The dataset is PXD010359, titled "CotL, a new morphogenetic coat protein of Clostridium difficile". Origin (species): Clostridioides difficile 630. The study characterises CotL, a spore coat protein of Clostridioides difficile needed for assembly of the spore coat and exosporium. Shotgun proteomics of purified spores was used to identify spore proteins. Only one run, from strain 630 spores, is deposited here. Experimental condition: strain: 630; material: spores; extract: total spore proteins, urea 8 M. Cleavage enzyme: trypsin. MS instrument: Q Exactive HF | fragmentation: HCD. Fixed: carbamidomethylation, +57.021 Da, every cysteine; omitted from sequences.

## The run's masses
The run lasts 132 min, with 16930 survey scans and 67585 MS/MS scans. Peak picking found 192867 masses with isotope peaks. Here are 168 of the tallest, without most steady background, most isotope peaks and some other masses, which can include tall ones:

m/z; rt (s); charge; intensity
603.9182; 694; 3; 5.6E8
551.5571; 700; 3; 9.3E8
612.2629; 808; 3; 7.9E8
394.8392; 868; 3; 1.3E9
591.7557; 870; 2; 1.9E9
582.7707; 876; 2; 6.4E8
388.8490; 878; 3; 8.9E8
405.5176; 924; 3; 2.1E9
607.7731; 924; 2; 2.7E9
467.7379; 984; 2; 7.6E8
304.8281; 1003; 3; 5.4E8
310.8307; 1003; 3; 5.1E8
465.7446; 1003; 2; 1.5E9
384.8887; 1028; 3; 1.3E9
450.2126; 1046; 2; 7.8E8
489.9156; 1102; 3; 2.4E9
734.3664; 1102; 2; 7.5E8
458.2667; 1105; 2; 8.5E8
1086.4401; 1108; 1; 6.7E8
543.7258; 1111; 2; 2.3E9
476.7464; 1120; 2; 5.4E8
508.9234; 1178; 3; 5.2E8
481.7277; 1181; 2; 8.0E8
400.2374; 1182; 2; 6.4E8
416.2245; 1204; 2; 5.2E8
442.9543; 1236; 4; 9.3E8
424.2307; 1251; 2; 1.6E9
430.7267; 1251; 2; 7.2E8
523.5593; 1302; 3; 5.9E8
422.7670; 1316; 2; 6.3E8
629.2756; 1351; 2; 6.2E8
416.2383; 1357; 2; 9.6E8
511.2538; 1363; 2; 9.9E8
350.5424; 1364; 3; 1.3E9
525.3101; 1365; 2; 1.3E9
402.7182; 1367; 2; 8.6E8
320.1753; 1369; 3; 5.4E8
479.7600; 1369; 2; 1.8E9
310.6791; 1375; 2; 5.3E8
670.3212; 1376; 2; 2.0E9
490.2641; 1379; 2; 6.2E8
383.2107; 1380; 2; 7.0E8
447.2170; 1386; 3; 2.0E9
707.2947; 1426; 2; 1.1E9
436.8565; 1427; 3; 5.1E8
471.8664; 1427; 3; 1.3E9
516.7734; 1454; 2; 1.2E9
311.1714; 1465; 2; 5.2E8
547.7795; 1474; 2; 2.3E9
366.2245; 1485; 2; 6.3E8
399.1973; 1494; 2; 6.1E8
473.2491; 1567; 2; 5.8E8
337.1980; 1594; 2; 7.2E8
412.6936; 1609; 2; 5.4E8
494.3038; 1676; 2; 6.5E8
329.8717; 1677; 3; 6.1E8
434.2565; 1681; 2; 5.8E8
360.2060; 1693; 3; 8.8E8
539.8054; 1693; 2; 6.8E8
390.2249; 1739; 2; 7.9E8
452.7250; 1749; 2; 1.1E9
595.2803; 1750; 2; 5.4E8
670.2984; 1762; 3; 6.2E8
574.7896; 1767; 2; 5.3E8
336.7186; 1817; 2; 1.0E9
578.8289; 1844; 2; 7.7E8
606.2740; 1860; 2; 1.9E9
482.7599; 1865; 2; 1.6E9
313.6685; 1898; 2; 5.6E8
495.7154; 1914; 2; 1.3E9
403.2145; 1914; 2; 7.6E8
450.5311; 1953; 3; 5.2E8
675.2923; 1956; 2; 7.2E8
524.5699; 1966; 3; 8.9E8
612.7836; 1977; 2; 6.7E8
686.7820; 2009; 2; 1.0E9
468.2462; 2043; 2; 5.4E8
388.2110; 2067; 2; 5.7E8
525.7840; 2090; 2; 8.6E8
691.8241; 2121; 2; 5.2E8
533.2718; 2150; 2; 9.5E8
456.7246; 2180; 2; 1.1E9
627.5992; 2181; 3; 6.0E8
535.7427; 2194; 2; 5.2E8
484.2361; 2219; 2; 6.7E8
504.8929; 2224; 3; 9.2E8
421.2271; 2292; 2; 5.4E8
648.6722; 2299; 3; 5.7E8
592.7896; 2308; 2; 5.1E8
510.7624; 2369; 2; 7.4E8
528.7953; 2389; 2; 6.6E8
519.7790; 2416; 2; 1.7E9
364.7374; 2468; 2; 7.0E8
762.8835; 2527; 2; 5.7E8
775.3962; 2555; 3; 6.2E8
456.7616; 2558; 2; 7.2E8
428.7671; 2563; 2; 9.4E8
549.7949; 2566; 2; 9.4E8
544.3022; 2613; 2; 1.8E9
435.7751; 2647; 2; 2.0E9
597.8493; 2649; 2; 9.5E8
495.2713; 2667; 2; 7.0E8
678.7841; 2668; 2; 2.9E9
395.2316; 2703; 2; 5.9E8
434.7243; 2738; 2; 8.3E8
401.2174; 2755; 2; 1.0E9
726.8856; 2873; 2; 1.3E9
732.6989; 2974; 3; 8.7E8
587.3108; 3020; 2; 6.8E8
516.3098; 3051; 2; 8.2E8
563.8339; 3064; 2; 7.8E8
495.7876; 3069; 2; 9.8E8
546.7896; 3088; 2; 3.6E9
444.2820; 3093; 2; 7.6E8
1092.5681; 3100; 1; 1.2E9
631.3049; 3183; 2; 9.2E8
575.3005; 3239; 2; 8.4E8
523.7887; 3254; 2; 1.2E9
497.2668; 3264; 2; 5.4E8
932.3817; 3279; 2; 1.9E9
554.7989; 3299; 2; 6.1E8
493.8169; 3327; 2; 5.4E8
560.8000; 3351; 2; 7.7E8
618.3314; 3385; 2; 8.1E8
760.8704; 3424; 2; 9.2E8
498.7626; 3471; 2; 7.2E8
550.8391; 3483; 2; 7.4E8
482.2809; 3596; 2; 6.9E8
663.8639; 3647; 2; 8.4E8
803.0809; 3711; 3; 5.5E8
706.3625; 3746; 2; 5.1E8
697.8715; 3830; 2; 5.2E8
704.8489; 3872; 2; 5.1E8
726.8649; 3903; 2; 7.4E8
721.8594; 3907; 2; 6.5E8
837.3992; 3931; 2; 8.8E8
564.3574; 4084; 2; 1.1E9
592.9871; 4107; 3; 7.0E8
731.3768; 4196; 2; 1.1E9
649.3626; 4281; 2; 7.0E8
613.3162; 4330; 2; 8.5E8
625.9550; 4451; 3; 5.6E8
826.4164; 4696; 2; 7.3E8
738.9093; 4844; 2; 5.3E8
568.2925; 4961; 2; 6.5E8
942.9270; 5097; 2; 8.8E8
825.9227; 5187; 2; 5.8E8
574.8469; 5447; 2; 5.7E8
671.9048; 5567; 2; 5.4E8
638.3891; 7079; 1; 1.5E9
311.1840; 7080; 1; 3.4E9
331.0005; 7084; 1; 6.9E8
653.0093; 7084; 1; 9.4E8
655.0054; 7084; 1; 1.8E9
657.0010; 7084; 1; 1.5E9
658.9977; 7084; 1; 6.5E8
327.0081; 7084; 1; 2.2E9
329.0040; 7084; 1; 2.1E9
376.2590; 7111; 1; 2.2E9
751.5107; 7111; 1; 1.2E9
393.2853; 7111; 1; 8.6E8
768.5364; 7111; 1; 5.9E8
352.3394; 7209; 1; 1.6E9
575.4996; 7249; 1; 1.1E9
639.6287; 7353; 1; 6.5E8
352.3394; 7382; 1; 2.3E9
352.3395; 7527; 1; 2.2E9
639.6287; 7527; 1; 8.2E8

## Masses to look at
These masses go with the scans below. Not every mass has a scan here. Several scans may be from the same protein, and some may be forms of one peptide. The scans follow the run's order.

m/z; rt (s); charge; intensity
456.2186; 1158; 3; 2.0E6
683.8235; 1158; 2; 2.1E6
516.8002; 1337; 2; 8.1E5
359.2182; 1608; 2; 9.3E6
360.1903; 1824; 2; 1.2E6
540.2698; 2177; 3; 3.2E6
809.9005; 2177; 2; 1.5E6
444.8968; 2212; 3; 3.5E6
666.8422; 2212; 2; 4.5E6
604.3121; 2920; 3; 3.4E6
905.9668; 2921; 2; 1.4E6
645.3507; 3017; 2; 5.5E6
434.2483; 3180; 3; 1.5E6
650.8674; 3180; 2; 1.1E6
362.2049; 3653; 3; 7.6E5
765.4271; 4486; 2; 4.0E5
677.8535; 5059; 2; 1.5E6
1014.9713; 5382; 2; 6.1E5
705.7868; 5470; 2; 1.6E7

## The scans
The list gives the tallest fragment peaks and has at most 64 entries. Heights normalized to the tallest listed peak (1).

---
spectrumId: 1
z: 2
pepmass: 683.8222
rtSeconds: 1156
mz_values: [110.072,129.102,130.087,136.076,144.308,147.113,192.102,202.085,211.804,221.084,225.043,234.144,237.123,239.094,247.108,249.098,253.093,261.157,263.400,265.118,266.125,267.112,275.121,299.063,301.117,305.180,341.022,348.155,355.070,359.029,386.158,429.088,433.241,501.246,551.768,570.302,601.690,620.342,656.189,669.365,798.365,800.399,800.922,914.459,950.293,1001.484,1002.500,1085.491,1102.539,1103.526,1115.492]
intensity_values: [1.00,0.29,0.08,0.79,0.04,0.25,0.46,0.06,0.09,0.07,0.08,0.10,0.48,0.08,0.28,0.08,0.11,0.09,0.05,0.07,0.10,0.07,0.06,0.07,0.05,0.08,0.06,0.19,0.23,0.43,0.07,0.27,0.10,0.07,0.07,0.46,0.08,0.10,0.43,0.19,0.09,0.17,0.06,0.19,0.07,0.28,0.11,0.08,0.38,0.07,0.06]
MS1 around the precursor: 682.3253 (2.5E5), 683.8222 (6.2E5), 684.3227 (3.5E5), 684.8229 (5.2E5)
Call: YTTSNMVHQASK [0.99]
Peak assignments: 110.072 (immonium H); 136.076 (immonium Y); 237.123 (a2); 570.302 (y5); 1102.539 (y10); 129.102 (y1-H2O); 1001.484 (y9); 247.108 (b2-H2O); 147.113 (y1); 914.459 (y8); 669.365 (y6); 348.155 (b3-H2O); 800.399 (y7); 234.144 (y2); 433.241 (y4); 266.125 (internal-HQ); 130.087 (y1-NH3); 305.180 (y3); 1085.491 (y10-NH3); 265.118 (b2); 551.768 (y10^2); 501.246 (y9^2); 1115.492 (b10-H2O)

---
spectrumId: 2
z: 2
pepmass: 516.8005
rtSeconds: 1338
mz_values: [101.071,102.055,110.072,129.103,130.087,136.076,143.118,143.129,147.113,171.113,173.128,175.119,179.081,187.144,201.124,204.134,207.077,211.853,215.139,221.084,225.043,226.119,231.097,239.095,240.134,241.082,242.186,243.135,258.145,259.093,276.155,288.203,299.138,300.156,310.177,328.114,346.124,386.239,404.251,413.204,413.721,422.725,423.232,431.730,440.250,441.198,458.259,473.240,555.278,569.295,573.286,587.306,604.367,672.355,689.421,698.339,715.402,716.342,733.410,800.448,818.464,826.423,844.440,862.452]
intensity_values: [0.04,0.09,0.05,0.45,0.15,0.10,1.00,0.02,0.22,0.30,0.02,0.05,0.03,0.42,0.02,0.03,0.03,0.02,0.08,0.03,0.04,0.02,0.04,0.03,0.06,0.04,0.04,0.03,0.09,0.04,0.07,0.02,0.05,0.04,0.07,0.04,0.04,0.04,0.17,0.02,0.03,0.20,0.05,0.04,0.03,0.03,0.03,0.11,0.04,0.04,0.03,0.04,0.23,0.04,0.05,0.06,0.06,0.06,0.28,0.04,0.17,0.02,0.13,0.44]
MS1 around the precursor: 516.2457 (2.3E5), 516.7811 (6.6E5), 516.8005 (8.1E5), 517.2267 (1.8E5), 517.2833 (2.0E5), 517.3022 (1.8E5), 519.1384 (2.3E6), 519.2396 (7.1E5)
Call: TIESDKIVK [0.60]
Peak assignments: 129.103 (y1-H2O); 187.144 (a2); 147.113 (y1); 818.464 (y7); 130.087 (y1-NH3); 102.055 (immonium E); 215.139 (b2); 689.421 (y6); 800.448 (y7-H2O); 413.204 (b4-H2O)

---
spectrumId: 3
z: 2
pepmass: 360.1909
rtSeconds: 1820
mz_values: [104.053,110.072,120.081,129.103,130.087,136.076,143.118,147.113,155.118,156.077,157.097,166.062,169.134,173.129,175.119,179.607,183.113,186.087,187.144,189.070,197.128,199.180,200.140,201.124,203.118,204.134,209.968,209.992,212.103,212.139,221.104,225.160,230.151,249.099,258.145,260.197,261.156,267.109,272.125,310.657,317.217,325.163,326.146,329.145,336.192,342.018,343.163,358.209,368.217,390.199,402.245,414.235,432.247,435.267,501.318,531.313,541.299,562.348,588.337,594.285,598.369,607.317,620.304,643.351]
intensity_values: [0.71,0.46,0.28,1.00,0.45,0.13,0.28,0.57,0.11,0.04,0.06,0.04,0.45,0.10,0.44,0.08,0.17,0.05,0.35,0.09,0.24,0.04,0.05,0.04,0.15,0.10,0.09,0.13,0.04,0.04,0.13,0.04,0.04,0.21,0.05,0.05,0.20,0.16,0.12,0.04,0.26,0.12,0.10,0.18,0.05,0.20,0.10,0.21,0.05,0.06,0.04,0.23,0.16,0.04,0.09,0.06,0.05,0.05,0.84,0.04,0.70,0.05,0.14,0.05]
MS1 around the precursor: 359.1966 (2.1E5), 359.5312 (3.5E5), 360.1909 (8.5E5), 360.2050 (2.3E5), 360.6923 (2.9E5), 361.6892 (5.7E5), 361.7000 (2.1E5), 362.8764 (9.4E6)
Call: MGVDGIK [0.99]
Peak assignments: 129.103 (y1-H2O); 588.337 (y6); 104.053 (immonium M); 147.113 (y1); 130.087 (y1-NH3); 317.217 (y3); 414.235 (y4-H2O); 329.145 (internal-GVDG); 432.247 (y4); 272.125 (internal-GVD); 189.070 (b2); 531.313 (y5); 260.197 (y2)

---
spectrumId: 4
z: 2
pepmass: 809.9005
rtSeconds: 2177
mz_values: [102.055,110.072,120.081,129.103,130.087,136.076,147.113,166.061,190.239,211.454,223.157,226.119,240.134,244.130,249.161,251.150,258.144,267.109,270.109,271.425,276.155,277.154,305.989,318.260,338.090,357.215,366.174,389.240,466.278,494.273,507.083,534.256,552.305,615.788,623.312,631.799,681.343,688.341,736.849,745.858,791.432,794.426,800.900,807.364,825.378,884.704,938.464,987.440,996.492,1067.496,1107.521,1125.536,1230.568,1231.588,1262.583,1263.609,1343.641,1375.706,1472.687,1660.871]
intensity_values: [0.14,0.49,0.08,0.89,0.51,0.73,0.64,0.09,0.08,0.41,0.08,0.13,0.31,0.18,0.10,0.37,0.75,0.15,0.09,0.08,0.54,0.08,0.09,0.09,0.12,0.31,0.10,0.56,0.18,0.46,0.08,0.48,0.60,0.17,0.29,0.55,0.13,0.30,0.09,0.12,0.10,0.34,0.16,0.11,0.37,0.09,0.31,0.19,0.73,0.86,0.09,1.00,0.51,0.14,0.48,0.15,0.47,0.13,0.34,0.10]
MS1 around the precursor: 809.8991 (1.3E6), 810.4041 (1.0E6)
Call: KDIHESDIEYLEK [0.99]
Peak assignments: 1125.536 (y9); 129.103 (y1-H2O); 1067.496 (b9); 258.144 (y2-H2O); 996.492 (y8); 136.076 (immonium Y); 147.113 (y1); 552.305 (y4); 389.240 (y3); 631.799 (y10^2); 276.155 (y2); 1230.568 (b10); 130.087 (y1-NH3); 110.072 (immonium H); 1262.583 (y10); 534.256 (b9^2); 1343.641 (b11); 494.273 (b4); 825.378 (b7); 251.150 (internal-IH); 1472.687 (b12); 794.426 (y6); 357.215 (b3); 938.464 (b8); 688.341 (y11^2); 623.312 (b5); 244.130 (b2); 466.278 (a4); 615.788 (b10^2); 800.900 (parent-H2O^2); 267.109 (internal-HE); 102.055 (immonium E); 681.343 (y5); 226.119 (b2-H2O); 745.858 (y12^2); 807.364 (b7-H2O); 249.161 (internal-YL-CO); 1107.521 (y9-H2O); 736.849 (b12^2); 277.154 (internal-YL); 223.157 (internal-IH-CO)

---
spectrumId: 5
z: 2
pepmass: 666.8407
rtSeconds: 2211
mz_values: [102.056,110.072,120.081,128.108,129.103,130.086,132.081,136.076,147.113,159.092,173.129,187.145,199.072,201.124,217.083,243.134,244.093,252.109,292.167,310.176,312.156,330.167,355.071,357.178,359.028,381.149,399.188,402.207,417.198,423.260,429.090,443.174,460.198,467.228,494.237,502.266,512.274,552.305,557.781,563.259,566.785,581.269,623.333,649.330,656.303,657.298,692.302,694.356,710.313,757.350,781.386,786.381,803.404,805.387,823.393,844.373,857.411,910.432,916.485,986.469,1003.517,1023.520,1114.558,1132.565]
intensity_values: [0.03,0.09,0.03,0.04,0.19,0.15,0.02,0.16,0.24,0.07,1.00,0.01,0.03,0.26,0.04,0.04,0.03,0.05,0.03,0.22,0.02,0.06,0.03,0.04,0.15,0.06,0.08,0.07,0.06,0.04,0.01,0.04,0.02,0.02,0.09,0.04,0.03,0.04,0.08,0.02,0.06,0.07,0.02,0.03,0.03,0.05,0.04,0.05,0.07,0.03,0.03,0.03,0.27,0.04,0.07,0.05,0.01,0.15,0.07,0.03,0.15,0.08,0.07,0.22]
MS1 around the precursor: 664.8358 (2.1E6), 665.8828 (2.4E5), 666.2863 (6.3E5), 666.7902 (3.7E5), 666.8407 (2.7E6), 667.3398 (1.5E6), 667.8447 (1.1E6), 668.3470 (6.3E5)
Call: SIESIHNEIYK [0.99]
Peak assignments: 173.129 (a2); 803.404 (y6); 201.124 (b2); 147.113 (y1); 1132.565 (y9); 310.176 (y2); 129.103 (y1-H2O); 136.076 (immonium Y); 1003.517 (y8); 910.432 (b8); 130.086 (y1-NH3); 494.237 (internal-IHNE); 110.072 (immonium H); 1023.520 (b9); 557.781 (y9-H2O^2); 399.188 (b4-H2O); 402.207 (y6^2); 916.485 (y7); 1114.558 (y9-H2O); 566.785 (y9^2); 330.167 (b3); 381.149 (internal-HNE); 417.198 (b4); 252.109 (internal-HN); 502.266 (y8^2); 552.305 (y4); 423.260 (y3); 217.083 (internal-ES); 357.178 (internal-NEI); 243.134 (internal-IE); 649.330 (b6-H2O); 292.167 (y2-H2O); 199.072 (internal-ES-H2O); 102.056 (immonium E); 786.381 (y6-NH3); 244.093 (internal-NE); 781.386 (b7); 512.274 (b5-H2O); 312.156 (b3-H2O); 467.228 (internal-ESIH); 623.333 (y10^2)

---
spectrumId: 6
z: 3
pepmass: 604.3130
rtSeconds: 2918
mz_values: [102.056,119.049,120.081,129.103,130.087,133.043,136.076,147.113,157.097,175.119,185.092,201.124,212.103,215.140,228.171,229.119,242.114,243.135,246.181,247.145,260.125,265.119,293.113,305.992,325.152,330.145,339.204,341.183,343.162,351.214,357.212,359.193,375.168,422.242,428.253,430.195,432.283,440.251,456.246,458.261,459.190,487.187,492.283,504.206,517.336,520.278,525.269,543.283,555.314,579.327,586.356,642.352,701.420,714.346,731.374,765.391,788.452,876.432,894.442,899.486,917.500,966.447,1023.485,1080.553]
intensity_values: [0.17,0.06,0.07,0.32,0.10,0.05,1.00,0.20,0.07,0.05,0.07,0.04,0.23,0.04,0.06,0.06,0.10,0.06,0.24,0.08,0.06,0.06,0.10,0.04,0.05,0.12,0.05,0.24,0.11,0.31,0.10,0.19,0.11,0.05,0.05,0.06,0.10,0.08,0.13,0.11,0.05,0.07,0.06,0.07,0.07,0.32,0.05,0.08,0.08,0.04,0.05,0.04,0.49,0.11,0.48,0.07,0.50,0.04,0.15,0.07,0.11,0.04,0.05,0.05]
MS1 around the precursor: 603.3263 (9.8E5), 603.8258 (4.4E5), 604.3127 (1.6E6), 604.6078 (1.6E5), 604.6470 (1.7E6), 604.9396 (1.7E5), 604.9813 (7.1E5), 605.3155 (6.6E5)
Call: KVEYPNYESPSSALVK [0.99]
Peak assignments: 136.076 (immonium Y); 788.452 (y8); 701.420 (y7); 731.374 (b6); 520.278 (b4); 129.103 (y1-H2O); 351.214 (y7^2); 246.181 (y2); 212.103 (internal-PN); 147.113 (y1); 359.193 (internal-SSAL); 102.056 (immonium E); 894.442 (b7); 456.246 (internal-PSSAL); 343.162 (internal-PSSA); 714.346 (b6-NH3); 917.500 (y9); 375.168 (internal-YPN); 357.212 (b3); 293.113 (internal-EY); 130.087 (y1-NH3); 555.314 (internal-PSSALV); 185.092 (internal-SP); 517.336 (y5); 504.206 (internal-EYPN); 157.097 (internal-SP-CO); 899.486 (y9-H2O); 265.119 (internal-EY-CO); 228.171 (b2); 229.119 (internal-VE); 492.283 (a4); 586.356 (y6-H2O); 1023.485 (b8); 339.204 (b3-H2O); 1080.553 (y10); 876.432 (b7-H2O); 201.124 (internal-VE-CO)

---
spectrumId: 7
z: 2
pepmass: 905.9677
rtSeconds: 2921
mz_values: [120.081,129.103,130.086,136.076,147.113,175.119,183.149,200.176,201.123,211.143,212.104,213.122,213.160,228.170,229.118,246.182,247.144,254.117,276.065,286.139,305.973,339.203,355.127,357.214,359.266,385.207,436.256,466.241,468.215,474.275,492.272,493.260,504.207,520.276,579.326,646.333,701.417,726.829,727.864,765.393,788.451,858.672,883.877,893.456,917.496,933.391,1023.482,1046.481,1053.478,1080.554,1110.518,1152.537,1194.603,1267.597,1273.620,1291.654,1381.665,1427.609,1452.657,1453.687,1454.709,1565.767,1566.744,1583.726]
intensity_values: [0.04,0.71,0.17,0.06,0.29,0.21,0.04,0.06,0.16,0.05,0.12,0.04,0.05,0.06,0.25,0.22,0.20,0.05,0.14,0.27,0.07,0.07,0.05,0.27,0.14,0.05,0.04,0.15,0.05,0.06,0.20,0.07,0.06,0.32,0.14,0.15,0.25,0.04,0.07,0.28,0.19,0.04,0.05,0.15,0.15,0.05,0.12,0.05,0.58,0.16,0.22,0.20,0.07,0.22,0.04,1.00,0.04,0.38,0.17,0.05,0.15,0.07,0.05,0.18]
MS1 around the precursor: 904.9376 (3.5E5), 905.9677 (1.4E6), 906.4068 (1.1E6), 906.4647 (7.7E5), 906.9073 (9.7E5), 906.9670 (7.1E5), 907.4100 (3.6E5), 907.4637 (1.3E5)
The same neutral mass as scan 6, at another charge and at about the same time. The peaks in common include scan 6's b4, b8, y1, y2, y7, y8, y9 and y10.
Call: KVEYPNYESPSSALVK [0.99]
Peak assignments: 1291.654 (y12); 129.103 (y1-H2O); 520.276 (b4); 147.113 (y1); 357.214 (b3); 701.417 (y7); 1110.518 (b9); 246.182 (y2); 788.451 (y8); 130.086 (y1-NH3); 1452.657 (b13); 1080.554 (y10); 646.333 (y12^2); 1454.709 (y13); 917.496 (y9); 359.266 (y3); 1023.482 (b8); 212.104 (internal-PN); 727.864 (y13^2); 1565.767 (b14); 1194.603 (y11); 339.203 (b3-H2O); 228.170 (b2); 136.076 (immonium Y); 504.207 (internal-EYPN); 200.176 (a2); 213.160 (internal-LV); 211.143 (b2-NH3); 1566.744 (y14-NH3); 726.829 (b13^2)
Further peaks fit a co-eluting peptide: VEGVCDVCQGELYQR (2+, m/z 906.40): 175.119 (y1); 229.118 (b2); 286.139 (b3); 385.207 (b4); 466.241 (y3); 579.326 (y4); 765.393 (y6); 1053.478 (y8); 1427.609 (y11)

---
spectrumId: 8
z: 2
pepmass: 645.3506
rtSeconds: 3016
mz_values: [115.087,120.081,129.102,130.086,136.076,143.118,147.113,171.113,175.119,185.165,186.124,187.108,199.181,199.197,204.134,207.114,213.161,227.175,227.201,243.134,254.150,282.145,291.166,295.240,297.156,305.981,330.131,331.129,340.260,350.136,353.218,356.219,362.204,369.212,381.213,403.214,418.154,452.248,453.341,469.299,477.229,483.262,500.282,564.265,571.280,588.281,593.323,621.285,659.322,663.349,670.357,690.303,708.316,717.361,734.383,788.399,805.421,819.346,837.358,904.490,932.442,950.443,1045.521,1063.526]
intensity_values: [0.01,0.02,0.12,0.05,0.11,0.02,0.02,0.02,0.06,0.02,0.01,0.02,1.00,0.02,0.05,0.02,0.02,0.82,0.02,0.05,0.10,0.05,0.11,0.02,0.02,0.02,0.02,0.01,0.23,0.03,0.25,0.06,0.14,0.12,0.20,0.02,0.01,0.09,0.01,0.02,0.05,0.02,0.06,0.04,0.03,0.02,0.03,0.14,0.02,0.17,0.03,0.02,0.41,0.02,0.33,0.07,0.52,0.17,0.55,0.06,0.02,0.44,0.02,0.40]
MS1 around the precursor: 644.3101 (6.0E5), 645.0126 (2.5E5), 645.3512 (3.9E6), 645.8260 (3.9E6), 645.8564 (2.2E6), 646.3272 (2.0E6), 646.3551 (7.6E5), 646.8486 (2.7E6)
Call: LIIIESGSDASGK [0.99]
Peak assignments: 199.181 (a2); 227.175 (b2); 837.358 (y9); 950.443 (y10); 708.316 (y8); 1063.526 (y11); 340.260 (b3); 819.346 (y9-H2O); 621.285 (y7); 362.204 (y4); 129.102 (y1-H2O); 291.166 (y3); 356.219 (internal-IIE); 204.134 (y2); 477.229 (y5); 130.086 (y1-NH3); 243.134 (internal-IE); 564.265 (y6); 147.113 (y1); 187.108 (y2-NH3); 690.303 (y8-H2O); 469.299 (internal-IIIE); 1045.521 (y11-H2O); 453.341 (b4); 186.124 (y2-H2O)

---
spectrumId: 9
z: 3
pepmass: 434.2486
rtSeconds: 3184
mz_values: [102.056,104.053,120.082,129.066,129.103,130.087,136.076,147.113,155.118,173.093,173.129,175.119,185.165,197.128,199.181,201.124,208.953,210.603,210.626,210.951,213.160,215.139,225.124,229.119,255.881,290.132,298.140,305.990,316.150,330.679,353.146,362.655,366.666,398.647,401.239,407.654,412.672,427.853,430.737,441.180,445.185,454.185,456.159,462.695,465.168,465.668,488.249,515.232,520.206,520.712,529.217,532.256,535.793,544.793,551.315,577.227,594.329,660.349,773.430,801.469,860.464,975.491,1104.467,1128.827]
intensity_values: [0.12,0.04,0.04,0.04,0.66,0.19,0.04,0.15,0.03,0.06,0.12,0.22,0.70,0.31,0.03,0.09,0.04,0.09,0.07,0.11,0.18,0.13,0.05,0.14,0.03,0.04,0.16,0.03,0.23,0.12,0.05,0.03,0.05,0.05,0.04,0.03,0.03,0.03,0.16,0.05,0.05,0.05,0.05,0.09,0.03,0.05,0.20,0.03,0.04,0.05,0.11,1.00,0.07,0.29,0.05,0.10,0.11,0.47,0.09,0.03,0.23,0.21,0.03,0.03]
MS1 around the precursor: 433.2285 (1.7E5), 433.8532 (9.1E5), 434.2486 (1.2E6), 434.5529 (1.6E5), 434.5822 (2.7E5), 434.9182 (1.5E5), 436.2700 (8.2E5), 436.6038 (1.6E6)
Call: IVLDSIKPMER [0.99]
Peak assignments: 532.256 (y4); 185.165 (a2); 660.349 (y5); 544.793 (y9^2); 860.464 (y7); 316.150 (internal-LDS); 175.119 (y1); 975.491 (y8); 488.249 (y8^2); 213.160 (b2); 430.737 (y7^2); 298.140 (internal-LDS-H2O); 229.119 (internal-LD); 330.679 (y5^2); 102.056 (immonium E); 173.129 (internal-SI-CO); 594.329 (y10^2); 201.124 (internal-SI); 773.430 (y6); 535.793 (y9-H2O^2); 104.053 (immonium M); 515.232 (y4-NH3)

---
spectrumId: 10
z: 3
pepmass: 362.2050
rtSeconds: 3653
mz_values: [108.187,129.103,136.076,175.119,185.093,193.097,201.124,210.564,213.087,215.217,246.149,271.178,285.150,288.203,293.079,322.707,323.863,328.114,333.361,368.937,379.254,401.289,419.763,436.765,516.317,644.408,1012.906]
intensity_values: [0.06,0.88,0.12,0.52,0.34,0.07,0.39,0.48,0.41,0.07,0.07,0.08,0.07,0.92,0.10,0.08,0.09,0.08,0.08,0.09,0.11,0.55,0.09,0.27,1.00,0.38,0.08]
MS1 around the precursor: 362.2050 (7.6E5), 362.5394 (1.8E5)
Call: DPVKEDLLR [0.90]; else DPVEKDLLR [0.05]
These differ by one swap of neighbours.
Peak assignments (best match): 516.317 (y4); 288.203 (y2); 401.289 (y3); 175.119 (y1); 213.087 (b2); 185.093 (a2); 436.765 (y7^2); 323.863 (y8^3); 271.178 (y2-NH3); 285.150 (b5^2)

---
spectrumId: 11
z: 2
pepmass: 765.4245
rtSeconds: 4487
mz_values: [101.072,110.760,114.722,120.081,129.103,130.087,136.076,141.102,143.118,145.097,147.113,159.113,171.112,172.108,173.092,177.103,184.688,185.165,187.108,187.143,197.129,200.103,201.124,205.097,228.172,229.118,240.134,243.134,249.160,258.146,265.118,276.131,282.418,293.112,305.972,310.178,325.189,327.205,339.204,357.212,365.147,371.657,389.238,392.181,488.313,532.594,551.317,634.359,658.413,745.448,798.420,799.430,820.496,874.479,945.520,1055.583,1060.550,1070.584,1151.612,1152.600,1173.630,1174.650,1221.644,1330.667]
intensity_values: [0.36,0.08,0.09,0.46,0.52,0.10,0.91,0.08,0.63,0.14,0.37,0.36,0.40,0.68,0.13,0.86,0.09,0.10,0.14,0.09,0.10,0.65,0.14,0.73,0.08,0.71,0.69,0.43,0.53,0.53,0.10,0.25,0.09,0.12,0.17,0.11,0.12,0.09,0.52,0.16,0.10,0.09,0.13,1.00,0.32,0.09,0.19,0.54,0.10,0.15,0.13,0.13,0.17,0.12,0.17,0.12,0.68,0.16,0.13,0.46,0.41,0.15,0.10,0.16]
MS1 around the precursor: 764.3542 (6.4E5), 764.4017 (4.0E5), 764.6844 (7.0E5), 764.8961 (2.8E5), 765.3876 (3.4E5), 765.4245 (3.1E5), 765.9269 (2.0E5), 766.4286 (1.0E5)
Call: GISVIDAESGIVIEK [0.99]
Peak assignments: 240.134 (b3-H2O); 1060.550 (y10); 143.118 (a2); 258.146 (b3); 129.103 (y1-H2O); 339.204 (b4-H2O); 1173.630 (y11); 171.112 (b2); 147.113 (y1); 488.313 (y4); 945.520 (y9); 357.212 (b4); 745.448 (y7); 389.238 (y3); 874.479 (y8); 130.087 (y1-NH3); 658.413 (y6)

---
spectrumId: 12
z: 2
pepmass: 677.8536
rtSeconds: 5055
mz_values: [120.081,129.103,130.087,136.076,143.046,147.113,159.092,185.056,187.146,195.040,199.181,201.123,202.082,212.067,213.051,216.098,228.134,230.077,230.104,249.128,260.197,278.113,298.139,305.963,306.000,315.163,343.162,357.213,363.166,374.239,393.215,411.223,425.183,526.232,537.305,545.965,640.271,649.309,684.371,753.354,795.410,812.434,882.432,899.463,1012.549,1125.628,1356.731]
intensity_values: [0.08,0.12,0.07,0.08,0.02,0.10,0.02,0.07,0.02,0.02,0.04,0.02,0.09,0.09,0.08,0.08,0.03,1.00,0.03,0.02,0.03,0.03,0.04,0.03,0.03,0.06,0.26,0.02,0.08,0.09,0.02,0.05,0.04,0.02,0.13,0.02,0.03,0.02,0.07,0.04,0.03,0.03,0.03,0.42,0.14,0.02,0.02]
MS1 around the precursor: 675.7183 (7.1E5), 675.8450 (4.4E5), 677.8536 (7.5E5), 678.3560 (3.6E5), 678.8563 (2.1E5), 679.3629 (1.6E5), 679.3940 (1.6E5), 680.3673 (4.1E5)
Call: DNLISQFYNIK [0.99]
Peak assignments: 230.077 (b2); 899.463 (y7); 343.162 (b3); 1012.549 (y8); 537.305 (y4); 129.103 (y1-H2O); 147.113 (y1); 374.239 (y3); 202.082 (a2); 212.067 (b2-H2O); 136.076 (immonium Y); 120.081 (immonium F); 213.051 (b2-NH3); 216.098 (internal-SQ); 363.166 (internal-SQF); 130.087 (y1-NH3); 684.371 (y5); 315.163 (a3); 425.183 (internal-FYN); 278.113 (internal-YN); 228.134 (internal-NL); 795.410 (y6-NH3); 882.432 (y7-NH3); 260.197 (y2); 812.434 (y6); 357.213 (y3-NH3); 1125.628 (y9); 526.232 (internal-SQFY); 201.123 (internal-IS)

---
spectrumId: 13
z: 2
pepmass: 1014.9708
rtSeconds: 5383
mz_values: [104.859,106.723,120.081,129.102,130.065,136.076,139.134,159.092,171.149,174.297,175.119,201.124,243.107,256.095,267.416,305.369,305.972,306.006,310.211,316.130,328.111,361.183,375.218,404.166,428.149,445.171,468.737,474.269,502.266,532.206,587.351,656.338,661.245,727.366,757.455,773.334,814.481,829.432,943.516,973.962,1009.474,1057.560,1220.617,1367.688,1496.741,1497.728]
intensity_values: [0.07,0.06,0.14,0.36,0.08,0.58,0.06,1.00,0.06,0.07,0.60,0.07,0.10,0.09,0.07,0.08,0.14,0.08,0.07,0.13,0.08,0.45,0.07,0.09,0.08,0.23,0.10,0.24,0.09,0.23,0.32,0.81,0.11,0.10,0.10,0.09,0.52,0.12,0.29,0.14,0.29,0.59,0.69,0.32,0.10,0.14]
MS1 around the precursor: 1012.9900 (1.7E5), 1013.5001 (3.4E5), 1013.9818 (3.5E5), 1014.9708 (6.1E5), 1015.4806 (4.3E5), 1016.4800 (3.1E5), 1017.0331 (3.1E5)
Call: TDWEEFYNEGGIIIADR via the M+1 peak [0.99]
Peak assignments: 159.092 (immonium W); 1220.617 (y11); 175.119 (y1); 1057.560 (y10); 136.076 (immonium Y); 814.481 (y8); 361.183 (y3); 587.351 (y5); 1367.688 (y12); 943.516 (y9); 474.269 (y4); 532.206 (b4); 445.171 (internal-WEE); 120.081 (immonium F); 316.130 (internal-WE); 661.245 (b5); 1496.741 (y13); 757.455 (y7)

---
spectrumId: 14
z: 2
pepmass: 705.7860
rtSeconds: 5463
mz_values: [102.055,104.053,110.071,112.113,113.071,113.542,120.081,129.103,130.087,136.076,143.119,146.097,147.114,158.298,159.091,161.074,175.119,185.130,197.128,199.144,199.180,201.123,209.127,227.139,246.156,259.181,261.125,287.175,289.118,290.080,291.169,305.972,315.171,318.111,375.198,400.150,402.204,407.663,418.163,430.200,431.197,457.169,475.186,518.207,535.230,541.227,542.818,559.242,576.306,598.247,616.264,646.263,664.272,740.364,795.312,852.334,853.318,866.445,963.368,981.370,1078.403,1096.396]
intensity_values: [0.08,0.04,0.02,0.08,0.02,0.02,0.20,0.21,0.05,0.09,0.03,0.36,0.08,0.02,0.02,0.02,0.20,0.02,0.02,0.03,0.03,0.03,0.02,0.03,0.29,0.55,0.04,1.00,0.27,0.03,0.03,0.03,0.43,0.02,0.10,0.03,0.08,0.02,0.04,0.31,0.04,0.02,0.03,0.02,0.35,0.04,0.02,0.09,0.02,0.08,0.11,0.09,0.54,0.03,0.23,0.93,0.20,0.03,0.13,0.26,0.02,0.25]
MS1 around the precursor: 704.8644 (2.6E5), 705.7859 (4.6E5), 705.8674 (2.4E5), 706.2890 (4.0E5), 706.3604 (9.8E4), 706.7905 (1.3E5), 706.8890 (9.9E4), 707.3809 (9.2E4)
Call: not identified

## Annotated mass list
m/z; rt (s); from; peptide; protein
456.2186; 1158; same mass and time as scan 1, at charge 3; YTTSNMVHQASK; tmk
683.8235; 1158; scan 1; YTTSNMVHQASK; tmk
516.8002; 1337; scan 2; TIESDKIVK (uncertain); Lipoprotein (Q18AT3), if the peptide is right
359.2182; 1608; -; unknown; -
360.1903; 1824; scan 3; MGVDGIK; Oxidoreductase, Fe-S subunit (Q18BT3)
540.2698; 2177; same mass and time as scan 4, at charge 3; KDIHESDIEYLEK; tmk
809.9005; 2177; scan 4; KDIHESDIEYLEK; tmk
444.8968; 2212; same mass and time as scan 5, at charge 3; SIESIHNEIYK; tmk
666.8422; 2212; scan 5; SIESIHNEIYK; tmk
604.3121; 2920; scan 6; KVEYPNYESPSSALVK; tmk
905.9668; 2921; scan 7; KVEYPNYESPSSALVK; tmk
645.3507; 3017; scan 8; LIIIESGSDASGK; tmk
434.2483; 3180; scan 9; IVLDSIKPMER; tmk
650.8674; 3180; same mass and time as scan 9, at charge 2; IVLDSIKPMER; tmk
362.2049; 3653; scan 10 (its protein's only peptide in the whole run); DPVKEDLLR; Transcriptional regulator, Phage-type (Q18A97) (rests on one peptide)
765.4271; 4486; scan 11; GISVIDAESGIVIEK; Lipoprotein (Q18AT3)
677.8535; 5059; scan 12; DNLISQFYNIK; Oxidoreductase, Fe-S subunit (Q18BT3)
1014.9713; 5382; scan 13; TDWEEFYNEGGIIIADR via the M+1 peak; tmk
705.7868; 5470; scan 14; unknown; -

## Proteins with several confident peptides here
- Scans 1, 4, 5, 6, 7, 8, 9 and 13: 7 peptides of Thymidylate kinase (tmk, Q181E7). These scans cover residues 5-17, 37-52, 85-113, 169-181 and 208-229 of its 229 residues.
- Scans 3 and 12: 2 peptides of Oxidoreductase, Fe-S subunit (CD630_14140, Q18BT3). These scans cover residues 68-78 and 215-221 of its 311 residues.